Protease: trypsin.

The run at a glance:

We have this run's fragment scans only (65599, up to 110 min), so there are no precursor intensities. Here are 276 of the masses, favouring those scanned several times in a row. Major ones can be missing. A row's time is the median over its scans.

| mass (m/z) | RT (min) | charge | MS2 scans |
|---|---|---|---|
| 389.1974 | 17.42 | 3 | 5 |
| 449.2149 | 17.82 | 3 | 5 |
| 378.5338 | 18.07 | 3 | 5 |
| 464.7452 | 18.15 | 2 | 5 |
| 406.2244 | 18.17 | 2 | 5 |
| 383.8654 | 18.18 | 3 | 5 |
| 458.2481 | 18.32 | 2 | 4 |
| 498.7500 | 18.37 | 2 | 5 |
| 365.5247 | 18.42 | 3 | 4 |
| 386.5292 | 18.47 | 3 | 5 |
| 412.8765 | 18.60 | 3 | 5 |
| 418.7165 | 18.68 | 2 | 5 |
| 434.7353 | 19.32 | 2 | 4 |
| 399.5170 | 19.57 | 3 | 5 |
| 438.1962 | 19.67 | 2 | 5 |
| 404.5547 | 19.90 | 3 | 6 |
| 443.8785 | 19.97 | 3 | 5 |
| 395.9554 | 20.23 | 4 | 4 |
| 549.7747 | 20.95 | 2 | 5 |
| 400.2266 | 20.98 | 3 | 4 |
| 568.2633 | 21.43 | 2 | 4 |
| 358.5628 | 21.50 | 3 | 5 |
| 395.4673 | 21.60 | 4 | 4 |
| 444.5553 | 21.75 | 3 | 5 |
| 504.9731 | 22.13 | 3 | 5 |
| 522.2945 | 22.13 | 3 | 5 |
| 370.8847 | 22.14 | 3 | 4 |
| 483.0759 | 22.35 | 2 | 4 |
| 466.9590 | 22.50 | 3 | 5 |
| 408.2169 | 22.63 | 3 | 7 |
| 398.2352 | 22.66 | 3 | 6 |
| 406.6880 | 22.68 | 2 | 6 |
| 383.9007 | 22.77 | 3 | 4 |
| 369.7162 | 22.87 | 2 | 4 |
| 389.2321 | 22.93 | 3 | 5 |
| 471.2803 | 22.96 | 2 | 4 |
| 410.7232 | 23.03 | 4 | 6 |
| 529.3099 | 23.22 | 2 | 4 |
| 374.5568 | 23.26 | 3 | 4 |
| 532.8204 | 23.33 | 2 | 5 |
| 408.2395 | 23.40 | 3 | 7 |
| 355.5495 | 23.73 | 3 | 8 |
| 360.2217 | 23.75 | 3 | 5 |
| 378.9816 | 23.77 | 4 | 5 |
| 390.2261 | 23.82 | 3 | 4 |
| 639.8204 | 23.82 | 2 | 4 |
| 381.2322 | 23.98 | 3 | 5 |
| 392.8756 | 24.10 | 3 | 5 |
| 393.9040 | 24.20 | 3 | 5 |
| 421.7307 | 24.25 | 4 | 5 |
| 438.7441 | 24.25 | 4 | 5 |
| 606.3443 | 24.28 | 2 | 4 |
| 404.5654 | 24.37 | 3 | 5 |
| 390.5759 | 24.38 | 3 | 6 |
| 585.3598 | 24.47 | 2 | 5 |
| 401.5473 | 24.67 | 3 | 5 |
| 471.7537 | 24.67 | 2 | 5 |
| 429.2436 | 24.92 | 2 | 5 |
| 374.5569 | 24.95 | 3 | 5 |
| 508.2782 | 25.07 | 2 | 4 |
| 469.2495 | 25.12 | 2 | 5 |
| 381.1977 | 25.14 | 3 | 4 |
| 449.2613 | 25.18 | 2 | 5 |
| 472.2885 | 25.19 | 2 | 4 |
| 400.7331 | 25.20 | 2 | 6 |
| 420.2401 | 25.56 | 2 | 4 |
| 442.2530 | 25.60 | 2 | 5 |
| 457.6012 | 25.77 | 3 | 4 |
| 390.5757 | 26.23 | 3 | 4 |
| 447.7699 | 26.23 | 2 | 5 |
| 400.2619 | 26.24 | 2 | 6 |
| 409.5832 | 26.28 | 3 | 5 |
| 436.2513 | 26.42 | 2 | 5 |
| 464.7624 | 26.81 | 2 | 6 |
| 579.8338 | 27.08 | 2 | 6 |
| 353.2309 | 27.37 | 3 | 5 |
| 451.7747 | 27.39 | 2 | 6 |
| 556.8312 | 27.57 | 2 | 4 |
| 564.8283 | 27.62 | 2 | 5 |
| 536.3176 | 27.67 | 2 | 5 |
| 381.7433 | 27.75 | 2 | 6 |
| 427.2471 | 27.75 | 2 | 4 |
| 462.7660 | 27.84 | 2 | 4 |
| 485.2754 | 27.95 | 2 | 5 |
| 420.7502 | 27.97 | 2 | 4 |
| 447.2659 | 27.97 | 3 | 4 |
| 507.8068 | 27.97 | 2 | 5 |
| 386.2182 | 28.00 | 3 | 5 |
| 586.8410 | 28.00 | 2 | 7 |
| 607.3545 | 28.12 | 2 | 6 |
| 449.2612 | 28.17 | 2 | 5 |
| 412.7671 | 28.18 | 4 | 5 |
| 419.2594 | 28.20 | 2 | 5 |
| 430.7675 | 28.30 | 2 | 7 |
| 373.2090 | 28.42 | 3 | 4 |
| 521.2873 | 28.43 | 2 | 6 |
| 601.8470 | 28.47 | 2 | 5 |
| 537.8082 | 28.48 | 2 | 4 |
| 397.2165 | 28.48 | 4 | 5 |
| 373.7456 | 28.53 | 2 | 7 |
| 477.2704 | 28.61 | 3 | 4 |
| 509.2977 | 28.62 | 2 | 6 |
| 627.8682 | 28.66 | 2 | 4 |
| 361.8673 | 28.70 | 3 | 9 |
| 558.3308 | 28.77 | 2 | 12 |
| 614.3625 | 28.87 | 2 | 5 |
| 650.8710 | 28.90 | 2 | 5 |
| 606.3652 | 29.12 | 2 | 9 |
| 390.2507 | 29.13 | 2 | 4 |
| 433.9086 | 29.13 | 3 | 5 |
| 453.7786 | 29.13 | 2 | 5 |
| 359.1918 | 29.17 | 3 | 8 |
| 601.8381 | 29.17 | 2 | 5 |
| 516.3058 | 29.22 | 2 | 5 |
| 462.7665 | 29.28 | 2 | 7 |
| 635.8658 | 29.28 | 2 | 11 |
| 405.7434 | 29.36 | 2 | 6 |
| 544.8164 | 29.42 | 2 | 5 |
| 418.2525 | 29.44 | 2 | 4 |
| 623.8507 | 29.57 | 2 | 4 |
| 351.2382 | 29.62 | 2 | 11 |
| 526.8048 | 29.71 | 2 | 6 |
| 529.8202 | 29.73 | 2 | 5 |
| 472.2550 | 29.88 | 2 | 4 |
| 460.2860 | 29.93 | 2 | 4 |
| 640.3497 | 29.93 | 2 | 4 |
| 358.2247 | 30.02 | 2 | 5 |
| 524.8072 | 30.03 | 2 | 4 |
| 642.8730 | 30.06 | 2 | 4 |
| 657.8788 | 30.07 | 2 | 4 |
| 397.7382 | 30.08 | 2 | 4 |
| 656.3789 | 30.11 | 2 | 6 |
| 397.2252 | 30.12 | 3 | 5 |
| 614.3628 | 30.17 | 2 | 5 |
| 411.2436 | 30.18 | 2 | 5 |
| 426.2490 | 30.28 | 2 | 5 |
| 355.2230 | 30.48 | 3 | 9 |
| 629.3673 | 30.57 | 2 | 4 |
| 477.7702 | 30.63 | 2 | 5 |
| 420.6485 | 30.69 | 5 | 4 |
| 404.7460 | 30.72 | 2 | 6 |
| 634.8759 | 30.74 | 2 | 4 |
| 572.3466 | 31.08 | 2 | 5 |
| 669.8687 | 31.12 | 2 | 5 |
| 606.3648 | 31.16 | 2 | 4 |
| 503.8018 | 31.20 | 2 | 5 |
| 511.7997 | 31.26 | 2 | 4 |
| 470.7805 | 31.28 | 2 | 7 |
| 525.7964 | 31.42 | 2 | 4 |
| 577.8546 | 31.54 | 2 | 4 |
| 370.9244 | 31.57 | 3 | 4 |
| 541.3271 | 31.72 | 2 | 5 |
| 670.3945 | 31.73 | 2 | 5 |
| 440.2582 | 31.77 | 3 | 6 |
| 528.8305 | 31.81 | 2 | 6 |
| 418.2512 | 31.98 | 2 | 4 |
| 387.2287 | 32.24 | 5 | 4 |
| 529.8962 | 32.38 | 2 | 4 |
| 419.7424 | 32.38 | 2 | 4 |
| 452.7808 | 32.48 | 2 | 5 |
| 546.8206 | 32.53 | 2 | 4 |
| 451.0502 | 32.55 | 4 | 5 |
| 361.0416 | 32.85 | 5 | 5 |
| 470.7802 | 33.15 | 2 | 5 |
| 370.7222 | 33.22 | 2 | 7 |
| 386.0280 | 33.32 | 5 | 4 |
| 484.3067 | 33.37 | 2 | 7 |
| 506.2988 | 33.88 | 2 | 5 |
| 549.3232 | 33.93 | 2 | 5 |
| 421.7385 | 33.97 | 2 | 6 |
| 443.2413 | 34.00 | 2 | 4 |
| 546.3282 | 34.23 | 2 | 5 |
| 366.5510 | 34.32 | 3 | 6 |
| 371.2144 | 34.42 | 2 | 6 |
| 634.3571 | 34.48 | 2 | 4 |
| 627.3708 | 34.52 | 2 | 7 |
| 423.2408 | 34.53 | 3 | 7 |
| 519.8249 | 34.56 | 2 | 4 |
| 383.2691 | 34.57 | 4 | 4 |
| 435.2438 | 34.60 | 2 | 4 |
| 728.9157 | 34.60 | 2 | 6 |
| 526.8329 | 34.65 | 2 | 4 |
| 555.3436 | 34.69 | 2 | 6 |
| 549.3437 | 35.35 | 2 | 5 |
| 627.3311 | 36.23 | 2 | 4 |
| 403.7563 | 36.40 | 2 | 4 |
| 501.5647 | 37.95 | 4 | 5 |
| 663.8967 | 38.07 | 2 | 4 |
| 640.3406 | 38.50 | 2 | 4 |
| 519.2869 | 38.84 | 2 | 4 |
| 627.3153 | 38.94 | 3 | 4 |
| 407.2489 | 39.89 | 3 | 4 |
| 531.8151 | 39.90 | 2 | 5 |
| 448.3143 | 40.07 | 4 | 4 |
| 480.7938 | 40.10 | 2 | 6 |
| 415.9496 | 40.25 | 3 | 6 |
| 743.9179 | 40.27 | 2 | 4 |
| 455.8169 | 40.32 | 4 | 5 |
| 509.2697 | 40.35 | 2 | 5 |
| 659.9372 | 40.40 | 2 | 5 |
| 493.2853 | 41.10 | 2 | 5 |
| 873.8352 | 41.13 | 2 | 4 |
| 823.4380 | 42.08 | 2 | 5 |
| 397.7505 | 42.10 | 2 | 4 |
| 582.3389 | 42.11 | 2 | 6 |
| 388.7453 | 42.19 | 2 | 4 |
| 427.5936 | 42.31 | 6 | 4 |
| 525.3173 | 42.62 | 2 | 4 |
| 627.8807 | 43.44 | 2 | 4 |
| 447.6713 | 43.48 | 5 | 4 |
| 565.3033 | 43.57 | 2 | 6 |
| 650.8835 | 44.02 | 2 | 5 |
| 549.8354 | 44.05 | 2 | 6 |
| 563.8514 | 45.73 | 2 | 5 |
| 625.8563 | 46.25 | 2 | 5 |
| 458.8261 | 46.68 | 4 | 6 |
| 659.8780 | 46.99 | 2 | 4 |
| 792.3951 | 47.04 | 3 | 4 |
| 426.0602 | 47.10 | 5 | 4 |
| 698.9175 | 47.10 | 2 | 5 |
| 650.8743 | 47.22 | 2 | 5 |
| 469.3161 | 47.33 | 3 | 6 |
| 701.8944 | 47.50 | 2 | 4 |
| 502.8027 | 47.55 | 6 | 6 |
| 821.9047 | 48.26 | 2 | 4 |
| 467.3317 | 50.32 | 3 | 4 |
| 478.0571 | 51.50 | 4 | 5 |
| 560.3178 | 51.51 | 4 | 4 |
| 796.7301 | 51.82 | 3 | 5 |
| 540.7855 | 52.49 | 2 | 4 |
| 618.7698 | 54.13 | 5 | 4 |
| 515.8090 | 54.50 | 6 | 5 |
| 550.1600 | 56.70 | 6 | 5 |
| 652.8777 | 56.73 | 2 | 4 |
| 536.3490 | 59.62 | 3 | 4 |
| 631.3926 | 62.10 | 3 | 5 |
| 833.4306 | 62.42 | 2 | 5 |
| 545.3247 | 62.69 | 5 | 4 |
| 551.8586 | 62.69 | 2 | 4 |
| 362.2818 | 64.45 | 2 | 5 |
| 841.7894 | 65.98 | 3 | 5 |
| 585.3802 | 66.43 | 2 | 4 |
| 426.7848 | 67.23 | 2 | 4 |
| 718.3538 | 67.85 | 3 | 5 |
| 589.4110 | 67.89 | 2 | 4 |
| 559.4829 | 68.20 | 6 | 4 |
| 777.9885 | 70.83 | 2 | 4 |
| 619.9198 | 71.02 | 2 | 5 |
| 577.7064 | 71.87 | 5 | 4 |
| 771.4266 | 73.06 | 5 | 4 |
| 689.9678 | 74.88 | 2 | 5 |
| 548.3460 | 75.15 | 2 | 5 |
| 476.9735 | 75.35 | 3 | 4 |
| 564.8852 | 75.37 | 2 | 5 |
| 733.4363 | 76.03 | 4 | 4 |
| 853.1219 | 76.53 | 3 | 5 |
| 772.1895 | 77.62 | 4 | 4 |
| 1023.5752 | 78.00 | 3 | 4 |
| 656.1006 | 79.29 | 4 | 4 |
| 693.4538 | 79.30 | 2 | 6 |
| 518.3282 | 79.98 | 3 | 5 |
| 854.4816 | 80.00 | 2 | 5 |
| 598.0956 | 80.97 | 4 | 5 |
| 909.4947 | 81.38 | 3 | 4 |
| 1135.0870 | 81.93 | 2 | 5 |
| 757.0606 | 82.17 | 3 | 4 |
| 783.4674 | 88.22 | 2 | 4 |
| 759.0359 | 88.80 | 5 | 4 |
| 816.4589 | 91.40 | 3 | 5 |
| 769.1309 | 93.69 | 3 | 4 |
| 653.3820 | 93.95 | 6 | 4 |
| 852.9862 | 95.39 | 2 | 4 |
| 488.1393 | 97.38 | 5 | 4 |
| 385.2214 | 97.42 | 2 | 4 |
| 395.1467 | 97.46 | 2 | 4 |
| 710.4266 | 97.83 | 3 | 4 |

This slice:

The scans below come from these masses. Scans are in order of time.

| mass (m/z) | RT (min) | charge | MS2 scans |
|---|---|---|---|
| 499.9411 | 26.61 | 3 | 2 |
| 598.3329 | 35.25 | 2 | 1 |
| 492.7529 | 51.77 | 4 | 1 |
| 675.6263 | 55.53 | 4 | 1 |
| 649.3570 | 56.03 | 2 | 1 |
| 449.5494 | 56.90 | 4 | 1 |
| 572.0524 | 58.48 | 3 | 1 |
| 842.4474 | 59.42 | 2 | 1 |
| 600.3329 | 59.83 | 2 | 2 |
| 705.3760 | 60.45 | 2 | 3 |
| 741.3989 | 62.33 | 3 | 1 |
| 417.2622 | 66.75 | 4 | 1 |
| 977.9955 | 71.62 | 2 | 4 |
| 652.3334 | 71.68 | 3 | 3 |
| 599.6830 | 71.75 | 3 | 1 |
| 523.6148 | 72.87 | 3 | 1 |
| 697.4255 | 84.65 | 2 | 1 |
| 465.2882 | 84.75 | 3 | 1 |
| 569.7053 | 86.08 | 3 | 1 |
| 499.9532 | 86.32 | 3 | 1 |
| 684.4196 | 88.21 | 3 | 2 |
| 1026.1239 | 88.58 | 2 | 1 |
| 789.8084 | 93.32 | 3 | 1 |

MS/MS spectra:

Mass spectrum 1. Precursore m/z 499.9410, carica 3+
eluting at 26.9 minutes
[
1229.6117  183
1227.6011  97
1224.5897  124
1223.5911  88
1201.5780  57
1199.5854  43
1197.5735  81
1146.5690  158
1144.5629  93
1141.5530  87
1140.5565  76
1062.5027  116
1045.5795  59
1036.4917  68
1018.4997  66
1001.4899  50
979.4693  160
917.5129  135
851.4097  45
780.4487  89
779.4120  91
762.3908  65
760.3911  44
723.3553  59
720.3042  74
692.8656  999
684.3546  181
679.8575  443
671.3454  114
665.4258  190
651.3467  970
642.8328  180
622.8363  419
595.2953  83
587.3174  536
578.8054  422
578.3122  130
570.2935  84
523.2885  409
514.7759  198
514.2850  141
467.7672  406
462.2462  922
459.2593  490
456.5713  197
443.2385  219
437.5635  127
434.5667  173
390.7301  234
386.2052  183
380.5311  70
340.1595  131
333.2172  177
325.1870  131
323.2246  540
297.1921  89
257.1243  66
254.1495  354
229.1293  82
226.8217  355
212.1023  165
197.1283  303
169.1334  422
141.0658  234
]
Peptide matches: not identified

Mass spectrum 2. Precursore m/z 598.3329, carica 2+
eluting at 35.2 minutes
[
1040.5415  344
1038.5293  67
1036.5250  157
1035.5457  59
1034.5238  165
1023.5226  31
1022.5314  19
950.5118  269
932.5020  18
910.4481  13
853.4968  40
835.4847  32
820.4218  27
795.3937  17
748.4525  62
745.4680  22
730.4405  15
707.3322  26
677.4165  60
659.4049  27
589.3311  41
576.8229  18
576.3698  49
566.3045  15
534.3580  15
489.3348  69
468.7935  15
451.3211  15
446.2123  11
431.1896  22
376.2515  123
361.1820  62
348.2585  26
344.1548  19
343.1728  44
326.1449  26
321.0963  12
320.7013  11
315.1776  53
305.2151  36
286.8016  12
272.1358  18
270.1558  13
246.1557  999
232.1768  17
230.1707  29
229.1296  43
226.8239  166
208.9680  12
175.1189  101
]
Peptide matches:
1. (tmtpro)-ALSTASN(deam)AR, 0.99
Peaks accounted for:
y1: 175.1189
y2-17: 229.1296
y2: 246.1557
cleaved tag: 305.2151
y3-18: 343.1728
y3-17: 344.1548
a1: 348.2585
y3: 361.1820
b1: 376.2515
y4-17: 431.1896
b2: 489.3348
b3: 576.3698
parent-18^2: 589.3311
b4-18: 659.4049
b4: 677.4165
y7: 707.3322
b5-18: 730.4405
b5: 748.4525
y8: 820.4218
b6: 835.4847
b7-18: 932.5020
b7: 950.5118

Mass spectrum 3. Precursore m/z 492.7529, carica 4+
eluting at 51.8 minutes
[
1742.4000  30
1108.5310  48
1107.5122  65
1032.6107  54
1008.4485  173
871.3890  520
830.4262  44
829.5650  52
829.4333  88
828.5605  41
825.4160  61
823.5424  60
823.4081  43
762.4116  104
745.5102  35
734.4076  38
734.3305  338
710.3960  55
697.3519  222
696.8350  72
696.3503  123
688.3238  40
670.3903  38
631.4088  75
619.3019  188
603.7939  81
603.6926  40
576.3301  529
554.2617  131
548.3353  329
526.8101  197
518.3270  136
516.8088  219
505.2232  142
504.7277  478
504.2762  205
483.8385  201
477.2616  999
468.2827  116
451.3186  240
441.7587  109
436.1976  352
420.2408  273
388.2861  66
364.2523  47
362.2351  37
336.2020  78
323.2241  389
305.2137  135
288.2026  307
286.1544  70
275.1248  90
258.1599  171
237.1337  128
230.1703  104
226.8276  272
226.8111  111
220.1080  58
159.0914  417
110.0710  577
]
Peptide matches:
1. (tmtpro)-DGVWVVHHDDTLDR, 0.99
Peaks accounted for:
imm. H: 110.0710
imm. W: 159.0914
int VH: 237.1337
int VW-28: 258.1599
int HH: 275.1248
int VW: 286.1544
cleaved tag: 305.2137
int VVH: 336.2020
b1: 420.2408
y7^2: 436.1976
b2: 477.2616
y4: 504.2762
y8^2: 504.7277
a3: 548.3353
y9^2: 554.2617
b3: 576.3301
y10^2: 603.7939
y5: 619.3019
y11-17^2: 688.3238
y11^2: 696.8350
y6: 734.3305
b4: 762.4116
y7: 871.3890
y8: 1008.4485
y9: 1107.5122

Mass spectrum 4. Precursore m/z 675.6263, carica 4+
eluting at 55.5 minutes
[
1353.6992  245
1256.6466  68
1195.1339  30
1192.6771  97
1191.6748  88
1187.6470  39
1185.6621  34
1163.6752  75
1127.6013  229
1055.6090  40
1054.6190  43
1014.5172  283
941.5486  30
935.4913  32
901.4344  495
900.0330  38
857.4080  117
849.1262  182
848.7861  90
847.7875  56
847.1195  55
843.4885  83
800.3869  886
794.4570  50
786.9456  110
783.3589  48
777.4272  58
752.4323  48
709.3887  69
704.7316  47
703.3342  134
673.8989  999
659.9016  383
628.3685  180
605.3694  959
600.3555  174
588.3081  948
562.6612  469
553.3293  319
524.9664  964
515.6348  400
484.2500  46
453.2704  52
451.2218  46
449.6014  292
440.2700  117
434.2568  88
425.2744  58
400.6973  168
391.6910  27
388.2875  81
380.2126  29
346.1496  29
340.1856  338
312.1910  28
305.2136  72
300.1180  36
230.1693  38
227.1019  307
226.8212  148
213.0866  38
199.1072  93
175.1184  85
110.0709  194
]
Peptide matches:
1. (tmtpro)-ELETK(tmtpro)HPELITPDSPTQR, 0.99
Peaks accounted for:
imm. H: 110.0709
y1: 175.1184
int TP: 199.1072
int PD: 213.0866
int PE: 227.1019
int PDS: 300.1180
cleaved tag: 305.2136
int ITP: 312.1910
int PEL: 340.1856
y7-18^2: 391.6910
y7^2: 400.6973
int LITP: 425.2744
b1: 434.2568
b6^3: 449.6014
y8^2: 451.2218
int PELI: 453.2704
y4-17: 484.2500
b8^3: 524.9664
b9^3: 562.6612
y5: 588.3081
b10^3: 600.3555
b5^2: 605.3694
b6^2: 673.8989
y6: 703.3342
b13^3: 704.7316
b4: 777.4272
y7-17: 783.3589
b8^2: 786.9456
y7: 800.3869
b9^2: 843.4885
b10^2: 900.0330
y8: 901.4344
b11-18^2: 941.5486
y9: 1014.5172
y10: 1127.6013
y11: 1256.6466
y12: 1353.6992

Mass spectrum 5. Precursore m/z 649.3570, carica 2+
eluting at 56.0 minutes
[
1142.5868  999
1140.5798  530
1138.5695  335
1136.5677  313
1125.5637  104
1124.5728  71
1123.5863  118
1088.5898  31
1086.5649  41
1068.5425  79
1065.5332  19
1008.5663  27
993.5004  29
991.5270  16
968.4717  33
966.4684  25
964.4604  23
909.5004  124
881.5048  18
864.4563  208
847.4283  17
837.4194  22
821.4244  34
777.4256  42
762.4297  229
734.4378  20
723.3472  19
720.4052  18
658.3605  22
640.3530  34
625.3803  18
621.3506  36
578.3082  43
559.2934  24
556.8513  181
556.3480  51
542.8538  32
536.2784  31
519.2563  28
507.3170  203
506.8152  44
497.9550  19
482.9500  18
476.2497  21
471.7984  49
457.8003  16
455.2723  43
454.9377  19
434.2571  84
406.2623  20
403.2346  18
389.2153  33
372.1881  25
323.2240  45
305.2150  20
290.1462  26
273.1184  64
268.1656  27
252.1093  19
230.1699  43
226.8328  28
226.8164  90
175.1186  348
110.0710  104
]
Peptide matches:
1. (tmtpro)-ESGALFVDR, 0.99
Peaks accounted for:
y1: 175.1186
y2-17: 273.1184
y2: 290.1462
cleaved tag: 305.2150
y3-17: 372.1881
y3: 389.2153
a1: 406.2623
b1: 434.2571
y4-17: 519.2563
y4: 536.2784
b3: 578.3082
parent-18^2: 640.3530
y6: 720.4052
a5: 734.4378
b5: 762.4297
y7: 777.4256
y8-17: 847.4283
y8: 864.4563
a6: 881.5048
b6: 909.5004
b7: 1008.5663
b8: 1123.5863

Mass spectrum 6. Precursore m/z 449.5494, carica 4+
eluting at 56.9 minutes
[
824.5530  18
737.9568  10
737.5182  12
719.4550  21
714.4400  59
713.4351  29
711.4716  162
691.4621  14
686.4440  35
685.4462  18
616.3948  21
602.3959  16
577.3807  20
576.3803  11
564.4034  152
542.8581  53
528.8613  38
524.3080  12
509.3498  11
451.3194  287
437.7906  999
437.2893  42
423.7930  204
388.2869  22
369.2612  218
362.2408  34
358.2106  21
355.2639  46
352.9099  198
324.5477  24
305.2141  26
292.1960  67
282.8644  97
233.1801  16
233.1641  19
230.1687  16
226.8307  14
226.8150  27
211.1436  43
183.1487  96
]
Peptide matches:
1. (tmtpro)-K(tmtpro)HPLFIK(tmtpro), 0.99
Peaks accounted for:
int PL-28: 183.1487
int PL: 211.1436
b2^3: 292.1960
cleaved tag: 305.2141
b3^3: 324.5477
int PLF: 358.2106
b4^3: 362.2408
b1^2: 369.2612
b2^2: 437.7906
y1: 451.3194
b4^2: 542.8581
y2: 564.4034
b5^2: 616.3948
y3: 711.4716
b1: 737.5182
y4: 824.5530

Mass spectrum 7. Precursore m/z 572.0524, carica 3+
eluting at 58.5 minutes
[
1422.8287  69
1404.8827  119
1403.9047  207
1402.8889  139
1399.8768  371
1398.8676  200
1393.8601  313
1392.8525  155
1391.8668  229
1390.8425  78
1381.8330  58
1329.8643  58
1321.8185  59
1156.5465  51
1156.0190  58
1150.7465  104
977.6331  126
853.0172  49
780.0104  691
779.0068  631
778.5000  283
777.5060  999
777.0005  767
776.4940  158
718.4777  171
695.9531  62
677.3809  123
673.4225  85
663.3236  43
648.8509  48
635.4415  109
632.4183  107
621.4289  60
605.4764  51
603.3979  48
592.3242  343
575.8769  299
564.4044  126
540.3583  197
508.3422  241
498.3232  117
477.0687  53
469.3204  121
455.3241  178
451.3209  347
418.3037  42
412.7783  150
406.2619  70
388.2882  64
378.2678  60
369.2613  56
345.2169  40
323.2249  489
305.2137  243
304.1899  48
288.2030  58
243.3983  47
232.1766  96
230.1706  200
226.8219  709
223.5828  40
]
Peptide matches:
1. (tmtpro)-K(tmtpro)SIAAAIK(tmtpro), 0.85
2. another sequence or form, 0.15
Peaks accounted for:
cleaved tag: 305.2137
b1^2: 369.2613
b2^2: 412.7783
y1: 451.3209
b3^2: 469.3204
b5^2: 540.3583
y2: 564.4044
b6^2: 575.8769
b7^2: 632.4183
y3: 635.4415
y7: 977.6331
b6: 1150.7465

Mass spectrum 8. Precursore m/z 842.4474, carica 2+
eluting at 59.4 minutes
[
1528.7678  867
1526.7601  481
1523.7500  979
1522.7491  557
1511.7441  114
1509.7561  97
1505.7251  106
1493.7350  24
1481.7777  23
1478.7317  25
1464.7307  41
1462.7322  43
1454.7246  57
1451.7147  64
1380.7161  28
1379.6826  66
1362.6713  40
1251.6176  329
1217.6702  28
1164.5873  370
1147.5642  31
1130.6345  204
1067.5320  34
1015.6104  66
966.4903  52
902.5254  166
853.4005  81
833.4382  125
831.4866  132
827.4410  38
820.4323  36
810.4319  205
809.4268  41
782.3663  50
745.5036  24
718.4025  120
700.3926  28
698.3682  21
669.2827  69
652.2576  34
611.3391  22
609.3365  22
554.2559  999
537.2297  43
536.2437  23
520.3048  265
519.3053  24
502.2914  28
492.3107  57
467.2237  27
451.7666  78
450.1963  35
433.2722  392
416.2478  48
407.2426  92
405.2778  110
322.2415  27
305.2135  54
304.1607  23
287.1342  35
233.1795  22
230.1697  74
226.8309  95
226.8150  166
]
Peptide matches:
1. (tmtpro)-QSPTLALDSYER, 0.99
Peaks accounted for:
y2-17: 287.1342
y2: 304.1607
cleaved tag: 305.2135
a1: 405.2778
b1: 433.2722
y3-17: 450.1963
y3: 467.2237
a2: 492.3107
b2-18: 502.2914
b2: 520.3048
y4-18: 536.2437
y4-17: 537.2297
y4: 554.2559
int PTLALD: 611.3391
y5-17: 652.2576
y5: 669.2827
b4-18: 700.3926
b4: 718.4025
y6: 782.3663
b5: 831.4866
parent-18^2: 833.4382
y7: 853.4005
b6: 902.5254
y8: 966.4903
b7: 1015.6104
y9: 1067.5320
b8: 1130.6345
y10-17: 1147.5642
y10: 1164.5873
b9: 1217.6702
y11: 1251.6176

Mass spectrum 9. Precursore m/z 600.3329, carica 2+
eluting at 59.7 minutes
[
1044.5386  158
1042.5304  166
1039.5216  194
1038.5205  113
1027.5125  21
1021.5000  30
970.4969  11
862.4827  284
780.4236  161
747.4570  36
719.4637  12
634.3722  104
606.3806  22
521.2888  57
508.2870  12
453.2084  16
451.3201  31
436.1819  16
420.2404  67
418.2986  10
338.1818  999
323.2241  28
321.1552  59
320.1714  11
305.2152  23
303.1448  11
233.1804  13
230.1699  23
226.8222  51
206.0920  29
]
Peptide matches:
1. (tmtpro)-DTLLDYR, 0.98
Peaks accounted for:
cleaved tag: 305.2152
y2-18: 320.1714
y2-17: 321.1552
y2: 338.1818
b1: 420.2404
y3-17: 436.1819
y3: 453.2084
b2: 521.2888
a3: 606.3806
b3: 634.3722
a4: 719.4637
b4: 747.4570
y6: 780.4236
b5: 862.4827

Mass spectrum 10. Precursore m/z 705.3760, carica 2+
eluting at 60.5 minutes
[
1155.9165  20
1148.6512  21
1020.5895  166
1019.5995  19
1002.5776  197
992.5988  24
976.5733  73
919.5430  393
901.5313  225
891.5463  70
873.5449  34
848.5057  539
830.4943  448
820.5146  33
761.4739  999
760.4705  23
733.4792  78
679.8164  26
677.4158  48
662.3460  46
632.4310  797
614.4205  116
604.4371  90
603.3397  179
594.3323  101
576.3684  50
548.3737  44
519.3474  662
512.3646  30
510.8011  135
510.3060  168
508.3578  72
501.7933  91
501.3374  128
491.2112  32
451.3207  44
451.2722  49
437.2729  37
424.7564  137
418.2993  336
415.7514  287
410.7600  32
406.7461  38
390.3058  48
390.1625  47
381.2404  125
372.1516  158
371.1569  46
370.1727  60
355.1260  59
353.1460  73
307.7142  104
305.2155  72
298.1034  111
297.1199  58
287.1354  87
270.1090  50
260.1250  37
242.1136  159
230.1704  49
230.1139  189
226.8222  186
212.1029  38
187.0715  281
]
Peptide matches:
1. (tmtpro)-LTIESATQGEG, 0.99
Peaks accounted for:
y2-18: 187.0715
int TQ-18: 212.1029
int TQ: 230.1139
int SAT-18: 242.1136
int SAT: 260.1250
int TQG: 287.1354
cleaved tag: 305.2155
y4-18: 372.1516
y4: 390.1625
a1: 390.3058
b1: 418.2993
y5: 491.2112
b2-18: 501.3374
b2: 519.3474
a3: 604.4371
b3-18: 614.4205
b3: 632.4310
a4: 733.4792
b4: 761.4739
a5: 820.5146
b5-18: 830.4943
b5: 848.5057
a6: 891.5463
b6-18: 901.5313
b6: 919.5430
a7: 992.5988
b7-18: 1002.5776
b7: 1020.5895
b8: 1148.6512

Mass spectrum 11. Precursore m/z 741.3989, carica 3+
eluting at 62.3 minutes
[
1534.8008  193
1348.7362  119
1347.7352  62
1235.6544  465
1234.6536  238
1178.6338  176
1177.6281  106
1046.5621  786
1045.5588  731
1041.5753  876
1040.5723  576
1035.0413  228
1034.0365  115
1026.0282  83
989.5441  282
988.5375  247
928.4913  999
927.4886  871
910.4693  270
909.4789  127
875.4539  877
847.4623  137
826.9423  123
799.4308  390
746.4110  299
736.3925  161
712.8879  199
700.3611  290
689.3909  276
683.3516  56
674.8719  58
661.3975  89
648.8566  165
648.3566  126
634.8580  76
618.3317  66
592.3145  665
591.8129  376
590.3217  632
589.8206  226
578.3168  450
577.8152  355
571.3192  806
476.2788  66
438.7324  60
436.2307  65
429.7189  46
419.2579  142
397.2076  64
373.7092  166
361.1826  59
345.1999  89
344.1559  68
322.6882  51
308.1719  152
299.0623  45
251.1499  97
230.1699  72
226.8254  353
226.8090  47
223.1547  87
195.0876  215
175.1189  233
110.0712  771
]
Peptide matches:
1. (tmtpro)-NGNVGEIGHIQVEPLGER, 0.99
Peaks accounted for:
imm. H: 110.0712
y1: 175.1189
int GH: 195.0876
int HI-28: 223.1547
int HI: 251.1499
int IGH: 308.1719
y3-17: 344.1559
y3: 361.1826
int EPLG: 397.2076
b1: 419.2579
int GHIQ: 436.2307
b2: 476.2788
y5: 571.3192
b3: 590.3217
b9^2: 591.8129
b10^2: 648.3566
b10^2 isotope: 648.8566
a4: 661.3975
b4: 689.3909
y6: 700.3611
b5: 746.4110
y7: 799.4308
a6: 847.4623
b6: 875.4539
y8-18: 909.4789
y8-17: 910.4693
y8: 927.4886
y8 isotope: 928.4913
b7: 988.5375
b7 isotope: 989.5441
y9: 1040.5723
b8: 1045.5588
b8 isotope: 1046.5621
y10: 1177.6281
y11: 1234.6536
y12: 1347.7352

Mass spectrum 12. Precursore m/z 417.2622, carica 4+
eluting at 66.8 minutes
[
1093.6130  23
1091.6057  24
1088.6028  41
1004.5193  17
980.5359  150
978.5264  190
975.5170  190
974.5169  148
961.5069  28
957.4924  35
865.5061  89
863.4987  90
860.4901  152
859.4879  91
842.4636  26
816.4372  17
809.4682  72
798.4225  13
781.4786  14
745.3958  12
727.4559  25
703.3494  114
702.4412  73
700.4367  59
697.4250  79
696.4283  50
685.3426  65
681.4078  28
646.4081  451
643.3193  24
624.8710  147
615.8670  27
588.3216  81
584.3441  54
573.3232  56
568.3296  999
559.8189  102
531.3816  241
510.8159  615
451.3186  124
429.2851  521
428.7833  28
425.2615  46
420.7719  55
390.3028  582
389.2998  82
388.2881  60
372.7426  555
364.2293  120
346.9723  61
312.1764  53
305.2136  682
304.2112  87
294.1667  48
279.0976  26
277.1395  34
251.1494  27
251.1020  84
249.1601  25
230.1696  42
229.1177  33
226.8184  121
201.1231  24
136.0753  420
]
Peptide matches:
1. (tmtpro)-LLDYLHRK(tmtpro), 0.99
Peaks accounted for:
imm. Y: 136.0753
int LD-28: 201.1231
int LD: 229.1177
int DY-28: 251.1020
int LH: 251.1494
int DY: 279.0976
int HR: 294.1667
y2^2: 304.2112
cleaved tag: 305.2136
y3-17^2: 364.2293
y3^2: 372.7426
a1: 390.3028
y4-17^2: 420.7719
y4^2: 429.2851
y1: 451.3186
y5^2: 510.8159
b2: 531.3816
y6-17^2: 559.8189
y6^2: 568.3296
y7-18^2: 615.8670
y7^2: 624.8710
b3: 646.4081
y3-17: 727.4559
a4: 781.4786
b4: 809.4682

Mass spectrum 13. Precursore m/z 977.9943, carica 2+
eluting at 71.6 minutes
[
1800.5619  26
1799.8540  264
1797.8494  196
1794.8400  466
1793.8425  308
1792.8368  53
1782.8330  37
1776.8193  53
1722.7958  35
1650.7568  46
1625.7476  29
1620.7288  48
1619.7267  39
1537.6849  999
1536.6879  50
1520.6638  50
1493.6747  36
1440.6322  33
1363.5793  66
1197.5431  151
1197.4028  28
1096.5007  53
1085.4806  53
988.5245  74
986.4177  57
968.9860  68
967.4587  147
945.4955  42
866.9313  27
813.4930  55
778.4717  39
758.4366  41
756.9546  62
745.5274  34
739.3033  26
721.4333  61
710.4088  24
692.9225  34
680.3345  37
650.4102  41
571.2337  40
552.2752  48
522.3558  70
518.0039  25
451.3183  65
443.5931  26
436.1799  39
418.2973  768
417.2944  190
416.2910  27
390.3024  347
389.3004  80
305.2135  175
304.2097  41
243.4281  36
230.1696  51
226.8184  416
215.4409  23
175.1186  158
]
Peptide matches:
1. (tmtpro)-LPNETEWTQVYDR, 0.99
Peaks accounted for:
y1: 175.1186
cleaved tag: 305.2135
a1: 390.3024
b1: 418.2973
y3-17: 436.1799
y4: 552.2752
int PNETE: 571.2337
y5: 680.3345
b4: 758.4366
y7: 967.4587
parent-18^2: 968.9860
b6: 988.5245
y8: 1096.5007
y9: 1197.5431
y11: 1440.6322
y12-17: 1520.6638
y12: 1537.6849

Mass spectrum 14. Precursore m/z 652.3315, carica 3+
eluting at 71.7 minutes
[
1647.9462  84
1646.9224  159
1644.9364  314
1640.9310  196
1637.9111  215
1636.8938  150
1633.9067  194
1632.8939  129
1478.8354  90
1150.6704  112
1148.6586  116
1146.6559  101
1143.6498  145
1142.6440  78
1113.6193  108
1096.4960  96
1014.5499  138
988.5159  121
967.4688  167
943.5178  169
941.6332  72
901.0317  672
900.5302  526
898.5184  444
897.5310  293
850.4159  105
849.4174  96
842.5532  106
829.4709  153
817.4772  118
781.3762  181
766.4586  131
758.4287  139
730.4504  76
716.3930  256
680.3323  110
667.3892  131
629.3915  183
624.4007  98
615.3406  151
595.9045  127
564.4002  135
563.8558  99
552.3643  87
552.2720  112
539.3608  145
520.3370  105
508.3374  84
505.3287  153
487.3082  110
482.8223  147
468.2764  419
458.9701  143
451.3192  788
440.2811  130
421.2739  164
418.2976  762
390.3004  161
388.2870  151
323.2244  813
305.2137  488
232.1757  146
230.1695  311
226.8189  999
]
Same neutral mass as scan 13, in a different charge state and at about the same time. Shared peaks include that scan's b1, b4, b6, y4, y5, y7 and y8.
Peptide matches:
1. (tmtpro)-LPNETEWTQVYDR, 0.90
Peaks accounted for:
cleaved tag: 305.2137
a1: 390.3004
b1: 418.2976
y4: 552.2720
b3: 629.3915
y5: 680.3323
b4: 758.4287
y6: 781.3762
y7: 967.4688
b6: 988.5159
y8: 1096.4960

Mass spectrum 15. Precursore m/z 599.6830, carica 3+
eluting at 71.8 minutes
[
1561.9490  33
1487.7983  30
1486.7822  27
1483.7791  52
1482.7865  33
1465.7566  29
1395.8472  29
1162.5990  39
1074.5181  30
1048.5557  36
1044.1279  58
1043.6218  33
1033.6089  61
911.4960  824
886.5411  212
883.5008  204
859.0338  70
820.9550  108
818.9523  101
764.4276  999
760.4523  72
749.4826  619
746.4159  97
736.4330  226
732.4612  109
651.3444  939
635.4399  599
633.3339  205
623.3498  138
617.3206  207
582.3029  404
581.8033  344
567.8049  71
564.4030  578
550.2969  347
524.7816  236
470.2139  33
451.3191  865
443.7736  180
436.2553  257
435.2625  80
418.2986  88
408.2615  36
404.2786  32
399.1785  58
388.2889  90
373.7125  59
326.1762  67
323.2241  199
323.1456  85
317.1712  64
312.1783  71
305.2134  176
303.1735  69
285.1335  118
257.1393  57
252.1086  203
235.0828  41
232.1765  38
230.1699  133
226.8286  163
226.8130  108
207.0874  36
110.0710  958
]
Peptide matches:
1. (tmtpro)-MNTLFHNALK(tmtpro), 0.99
Peaks accounted for:
imm. H: 110.0710
int HN: 252.1086
int FH-28: 257.1393
int FH: 285.1335
cleaved tag: 305.2134
int HNA: 323.1456
int FHN: 399.1785
a1: 408.2615
y5-17^2: 435.2625
b1: 436.2553
y5^2: 443.7736
y1: 451.3191
int FHNA: 470.2139
b6^2: 524.7816
b2: 550.2969
y2: 564.4030
b7^2: 581.8033
b7^2 isotope: 582.3029
b8^2: 617.3206
a3: 623.3498
b3-18: 633.3339
y3: 635.4399
b3: 651.3444
y4-17: 732.4612
a4: 736.4330
b4-18: 746.4159
y4: 749.4826
b4: 764.4276
a5: 883.5008
y5: 886.5411
b5: 911.4960
y6: 1033.6089
b6: 1048.5557
b7: 1162.5990

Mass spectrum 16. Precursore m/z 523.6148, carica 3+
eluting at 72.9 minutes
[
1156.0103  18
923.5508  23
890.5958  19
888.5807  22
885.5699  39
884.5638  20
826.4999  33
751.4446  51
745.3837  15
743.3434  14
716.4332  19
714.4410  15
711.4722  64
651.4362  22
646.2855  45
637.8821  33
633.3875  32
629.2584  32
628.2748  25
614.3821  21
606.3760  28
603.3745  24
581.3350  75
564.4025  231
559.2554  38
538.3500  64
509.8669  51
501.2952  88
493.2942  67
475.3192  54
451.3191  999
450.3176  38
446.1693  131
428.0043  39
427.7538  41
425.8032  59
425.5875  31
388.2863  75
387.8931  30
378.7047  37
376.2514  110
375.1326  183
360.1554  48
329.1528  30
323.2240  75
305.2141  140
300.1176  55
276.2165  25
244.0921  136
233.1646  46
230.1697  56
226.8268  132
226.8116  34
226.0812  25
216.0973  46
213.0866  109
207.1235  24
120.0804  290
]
Peptide matches:
1. NEMALSPDFIK(tmtpro), 0.99
Peaks accounted for:
imm. F: 120.0804
int PD: 213.0866
a2: 216.0973
b2-18: 226.0812
b2: 244.0921
int SPD: 300.1176
cleaved tag: 305.2141
int PDF: 360.1554
b3: 375.1326
b4: 446.1693
y1: 451.3191
b5: 559.2554
y2: 564.4025
b6-18: 628.2748
b6-17: 629.2584
b6: 646.2855
y3: 711.4722
b7: 743.3434
y4: 826.4999
y5: 923.5508

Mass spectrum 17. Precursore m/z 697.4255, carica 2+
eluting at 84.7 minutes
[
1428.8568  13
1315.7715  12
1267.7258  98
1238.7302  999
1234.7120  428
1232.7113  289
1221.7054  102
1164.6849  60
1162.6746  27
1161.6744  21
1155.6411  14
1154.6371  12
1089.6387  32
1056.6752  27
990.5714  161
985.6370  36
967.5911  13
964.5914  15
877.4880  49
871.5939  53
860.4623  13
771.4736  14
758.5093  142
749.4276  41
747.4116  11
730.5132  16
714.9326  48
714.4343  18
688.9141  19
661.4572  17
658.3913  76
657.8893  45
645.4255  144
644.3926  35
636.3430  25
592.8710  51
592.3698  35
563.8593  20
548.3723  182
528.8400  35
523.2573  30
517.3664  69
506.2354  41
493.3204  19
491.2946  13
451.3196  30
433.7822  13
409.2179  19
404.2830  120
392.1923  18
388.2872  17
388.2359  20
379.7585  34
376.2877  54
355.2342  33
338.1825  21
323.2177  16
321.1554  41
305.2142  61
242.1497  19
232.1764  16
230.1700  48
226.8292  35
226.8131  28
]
Peptide matches:
1. (tmtpro)-VLQLINAYR, 0.99
Peaks accounted for:
cleaved tag: 305.2142
y2-17: 321.1554
y2: 338.1825
int LQL: 355.2342
a1: 376.2877
y3-17: 392.1923
b1: 404.2830
y3: 409.2179
y4-17: 506.2354
b2: 517.3664
y4: 523.2573
y5: 636.3430
b3: 645.4255
parent-17^2: 688.9141
a4: 730.5132
y6: 749.4276
b4: 758.5093
y7-17: 860.4623
b5: 871.5939
y7: 877.4880
b6: 985.6370
y8: 990.5714
b7: 1056.6752

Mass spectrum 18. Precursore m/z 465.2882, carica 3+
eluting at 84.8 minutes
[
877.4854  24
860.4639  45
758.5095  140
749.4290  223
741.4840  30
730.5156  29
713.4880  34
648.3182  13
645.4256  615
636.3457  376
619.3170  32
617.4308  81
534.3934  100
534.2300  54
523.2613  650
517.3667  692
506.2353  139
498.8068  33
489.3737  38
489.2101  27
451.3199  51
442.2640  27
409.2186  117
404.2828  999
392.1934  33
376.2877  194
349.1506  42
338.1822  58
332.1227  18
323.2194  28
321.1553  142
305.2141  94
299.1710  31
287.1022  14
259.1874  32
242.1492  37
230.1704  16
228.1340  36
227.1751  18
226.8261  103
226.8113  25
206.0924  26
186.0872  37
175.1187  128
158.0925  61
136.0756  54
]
Same neutral mass as scan 17, in a different charge state and at about the same time. The peaks in common include that scan's b3, b4, y2, y3, y4, y5, y6 and y7.
Peptide matches:
1. (tmtpro)-VLQLINAYR, 0.99
Peaks accounted for:
imm. Y: 136.0756
y1-17: 158.0925
y1: 175.1187
int NA: 186.0872
int LI: 227.1751
int IN: 228.1340
int LQ: 242.1492
int INA: 299.1710
cleaved tag: 305.2141
y2-17: 321.1553
y2: 338.1822
int NAY: 349.1506
a1: 376.2877
y3-17: 392.1934
b1: 404.2828
y3: 409.2186
a2: 489.3737
y4-17: 506.2353
b2: 517.3667
y4: 523.2613
a3: 617.4308
y5-17: 619.3170
y5: 636.3457
b3: 645.4256
a4: 730.5156
b4-17: 741.4840
y6: 749.4290
b4: 758.5095
y7-17: 860.4639
y7: 877.4854

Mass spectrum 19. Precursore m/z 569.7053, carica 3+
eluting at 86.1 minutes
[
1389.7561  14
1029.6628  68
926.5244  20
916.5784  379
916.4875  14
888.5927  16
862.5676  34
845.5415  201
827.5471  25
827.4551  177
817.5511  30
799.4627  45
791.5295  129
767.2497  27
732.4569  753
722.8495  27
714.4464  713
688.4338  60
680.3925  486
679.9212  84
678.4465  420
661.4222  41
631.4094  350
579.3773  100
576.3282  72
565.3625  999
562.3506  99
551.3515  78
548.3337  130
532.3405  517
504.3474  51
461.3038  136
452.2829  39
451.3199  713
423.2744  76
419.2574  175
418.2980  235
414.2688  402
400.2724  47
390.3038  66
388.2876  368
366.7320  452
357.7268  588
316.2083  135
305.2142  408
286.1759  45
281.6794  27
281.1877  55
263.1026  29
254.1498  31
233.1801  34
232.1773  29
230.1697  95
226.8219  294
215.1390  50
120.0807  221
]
Peptide matches:
1. (tmtpro)-NLVTLALINK(tmtpro), 0.99
Peaks accounted for:
int TL: 215.1390
int TLA: 286.1759
cleaved tag: 305.2142
b1: 419.2574
y5-17^2: 423.2744
y1: 451.3199
a2: 504.3474
b2: 532.3405
y2-17: 548.3337
y2: 565.3625
y8-18^2: 579.3773
b3: 631.4094
y3-17: 661.4222
y3: 678.4465
b4-18: 714.4464
b4: 732.4569
y4: 791.5295
a5: 817.5511
b5: 845.5415
y5: 862.5676
b6: 916.5784
b7: 1029.6628

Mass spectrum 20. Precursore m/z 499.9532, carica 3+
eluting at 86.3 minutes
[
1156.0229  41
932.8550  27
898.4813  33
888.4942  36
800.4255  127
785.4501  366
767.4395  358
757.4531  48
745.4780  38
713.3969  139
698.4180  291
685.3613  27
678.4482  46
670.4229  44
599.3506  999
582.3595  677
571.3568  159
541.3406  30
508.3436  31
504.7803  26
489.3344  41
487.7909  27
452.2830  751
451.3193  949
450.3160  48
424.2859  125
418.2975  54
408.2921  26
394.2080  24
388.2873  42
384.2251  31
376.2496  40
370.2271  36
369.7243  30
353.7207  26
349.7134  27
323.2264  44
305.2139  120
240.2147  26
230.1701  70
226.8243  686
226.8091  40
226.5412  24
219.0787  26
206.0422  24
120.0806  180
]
Peptide matches:
1. (tmtpro)-FFVSMMK(tmtpro), 0.99
Peaks accounted for:
imm. F: 120.0806
int SM: 219.0787
cleaved tag: 305.2139
a1: 424.2859
y1: 451.3193
b1: 452.2830
a2: 571.3568
y2: 582.3595
b2: 599.3506
a3: 670.4229
b3: 698.4180
y3: 713.3969
a4: 757.4531
b4-18: 767.4395
b4: 785.4501
y4: 800.4255
b5-18: 898.4813

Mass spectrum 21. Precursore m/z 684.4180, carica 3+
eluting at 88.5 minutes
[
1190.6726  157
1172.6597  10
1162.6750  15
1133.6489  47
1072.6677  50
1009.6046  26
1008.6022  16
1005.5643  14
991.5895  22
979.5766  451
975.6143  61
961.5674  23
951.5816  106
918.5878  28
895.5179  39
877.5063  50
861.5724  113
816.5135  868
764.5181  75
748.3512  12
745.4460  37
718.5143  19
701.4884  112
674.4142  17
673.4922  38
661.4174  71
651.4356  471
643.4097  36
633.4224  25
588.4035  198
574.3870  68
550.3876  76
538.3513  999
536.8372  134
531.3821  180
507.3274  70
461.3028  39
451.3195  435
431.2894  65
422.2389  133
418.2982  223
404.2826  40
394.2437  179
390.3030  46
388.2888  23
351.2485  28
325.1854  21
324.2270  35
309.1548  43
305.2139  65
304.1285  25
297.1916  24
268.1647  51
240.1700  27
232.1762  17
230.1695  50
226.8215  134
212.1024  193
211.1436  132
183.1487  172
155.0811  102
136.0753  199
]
Peptide matches:
1. (tmtpro)-LLGLDYPGGPLLSK(tmtpro), 0.99
Peaks accounted for:
imm. Y: 136.0753
int PG: 155.0811
int PL-28: 183.1487
int PL: 211.1436
int PGG: 212.1024
int GPL: 268.1647
cleaved tag: 305.2139
int PGGP: 309.1548
int PLL: 324.2270
int GGPL: 325.1854
a1: 390.3030
b1: 418.2982
int PGGPL: 422.2389
y5^2: 431.2894
y1: 451.3195
b2: 531.3821
y8^2: 536.8372
y2: 538.3513
b3: 588.4035
y3-18: 633.4224
y3: 651.4356
a4: 673.4922
b4: 701.4884
y4: 764.5181
b5: 816.5135
y5: 861.5724
y6: 918.5878
a6: 951.5816
b6-18: 961.5674
y7: 975.6143
b6: 979.5766
y8: 1072.6677
b8: 1133.6489
a9: 1162.6750
b9-18: 1172.6597
b9: 1190.6726

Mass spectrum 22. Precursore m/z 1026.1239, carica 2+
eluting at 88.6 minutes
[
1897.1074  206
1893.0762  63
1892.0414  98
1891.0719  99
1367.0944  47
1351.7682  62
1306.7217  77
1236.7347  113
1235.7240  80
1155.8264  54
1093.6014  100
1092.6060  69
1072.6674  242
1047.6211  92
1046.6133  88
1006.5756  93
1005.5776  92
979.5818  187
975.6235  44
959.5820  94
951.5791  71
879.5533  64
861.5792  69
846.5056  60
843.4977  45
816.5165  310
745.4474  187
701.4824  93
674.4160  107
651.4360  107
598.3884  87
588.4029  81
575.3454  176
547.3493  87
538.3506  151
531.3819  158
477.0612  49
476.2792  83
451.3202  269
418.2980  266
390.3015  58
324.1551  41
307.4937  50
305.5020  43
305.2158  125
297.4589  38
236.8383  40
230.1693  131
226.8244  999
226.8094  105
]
The same neutral mass as scan 21, in a different charge state and at about the same time. The peaks in common include that scan's b5, b6, y1, y2, y3, y5, y7 and y8.
Peptide matches:
1. (tmtpro)-LLGLDYPGGPLLSK(tmtpro), 0.99
Peaks accounted for:
cleaved tag: 305.2158
a1: 390.3015
b1: 418.2980
y1: 451.3202
b2: 531.3819
y2: 538.3506
b3: 588.4029
y3: 651.4360
b4: 701.4824
b5: 816.5165
y5: 861.5792
a6: 951.5791
y7: 975.6235
b6: 979.5818
y8: 1072.6674
y9: 1235.7240
y9 isotope: 1236.7347

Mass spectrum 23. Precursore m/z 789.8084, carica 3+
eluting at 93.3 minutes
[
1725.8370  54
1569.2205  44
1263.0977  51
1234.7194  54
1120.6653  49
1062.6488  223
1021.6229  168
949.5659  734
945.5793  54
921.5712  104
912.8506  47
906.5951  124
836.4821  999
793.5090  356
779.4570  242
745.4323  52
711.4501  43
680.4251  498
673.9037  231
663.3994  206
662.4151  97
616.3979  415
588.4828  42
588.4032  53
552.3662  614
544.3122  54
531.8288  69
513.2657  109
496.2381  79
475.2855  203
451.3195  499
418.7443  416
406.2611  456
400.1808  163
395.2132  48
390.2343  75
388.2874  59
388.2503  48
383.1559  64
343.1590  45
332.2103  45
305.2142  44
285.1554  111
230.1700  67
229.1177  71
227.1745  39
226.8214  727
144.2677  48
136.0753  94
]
Peptide matches:
1. (tmtpro)-TPLYGIIGNLDLLQTK(tmtpro), 0.99
Peaks accounted for:
imm. Y: 136.0753
int II: 227.1745
int LD: 229.1177
int IGN: 285.1554
cleaved tag: 305.2142
int NLD: 343.1590
y4-18^2: 388.2503
int GNLD: 400.1808
b1: 406.2611
y1: 451.3195
int PLYGI: 544.3122
y2: 552.3662
a3: 588.4032
b3: 616.3979
y3-18: 662.4151
y3-17: 663.3994
y3: 680.4251
b4: 779.4570
y4: 793.5090
b5: 836.4821
y5: 906.5951
a6: 921.5712
b6: 949.5659
y6: 1021.6229
b7: 1062.6488

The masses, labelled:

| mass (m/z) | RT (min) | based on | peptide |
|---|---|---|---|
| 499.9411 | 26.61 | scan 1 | unassigned |
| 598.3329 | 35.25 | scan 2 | (tmtpro)-ALSTASN(deam)AR |
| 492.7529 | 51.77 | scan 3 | (tmtpro)-DGVWVVHHDDTLDR |
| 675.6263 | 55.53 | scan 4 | (tmtpro)-ELETK(tmtpro)HPELITPDSPTQR |
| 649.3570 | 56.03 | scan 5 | (tmtpro)-ESGALFVDR |
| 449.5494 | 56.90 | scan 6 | (tmtpro)-K(tmtpro)HPLFIK(tmtpro) |
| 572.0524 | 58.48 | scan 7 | (tmtpro)-K(tmtpro)SIAAAIK(tmtpro) |
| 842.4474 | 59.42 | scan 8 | (tmtpro)-QSPTLALDSYER |
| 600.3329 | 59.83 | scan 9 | (tmtpro)-DTLLDYR |
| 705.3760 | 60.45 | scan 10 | (tmtpro)-LTIESATQGEG |
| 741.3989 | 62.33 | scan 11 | (tmtpro)-NGNVGEIGHIQVEPLGER |
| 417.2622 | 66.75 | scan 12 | (tmtpro)-LLDYLHRK(tmtpro) |
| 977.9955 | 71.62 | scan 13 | (tmtpro)-LPNETEWTQVYDR |
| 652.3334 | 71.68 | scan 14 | (tmtpro)-LPNETEWTQVYDR |
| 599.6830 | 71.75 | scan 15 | (tmtpro)-MNTLFHNALK(tmtpro) |
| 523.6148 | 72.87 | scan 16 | NEMALSPDFIK(tmtpro) |
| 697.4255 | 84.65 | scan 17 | (tmtpro)-VLQLINAYR |
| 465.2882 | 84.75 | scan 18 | (tmtpro)-VLQLINAYR |
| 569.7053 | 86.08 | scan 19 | (tmtpro)-NLVTLALINK(tmtpro) |
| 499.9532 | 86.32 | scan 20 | (tmtpro)-FFVSMMK(tmtpro) |
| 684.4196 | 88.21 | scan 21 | (tmtpro)-LLGLDYPGGPLLSK(tmtpro) |
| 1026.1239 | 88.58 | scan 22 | (tmtpro)-LLGLDYPGGPLLSK(tmtpro) |
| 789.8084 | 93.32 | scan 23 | (tmtpro)-TPLYGIIGNLDLLQTK(tmtpro) |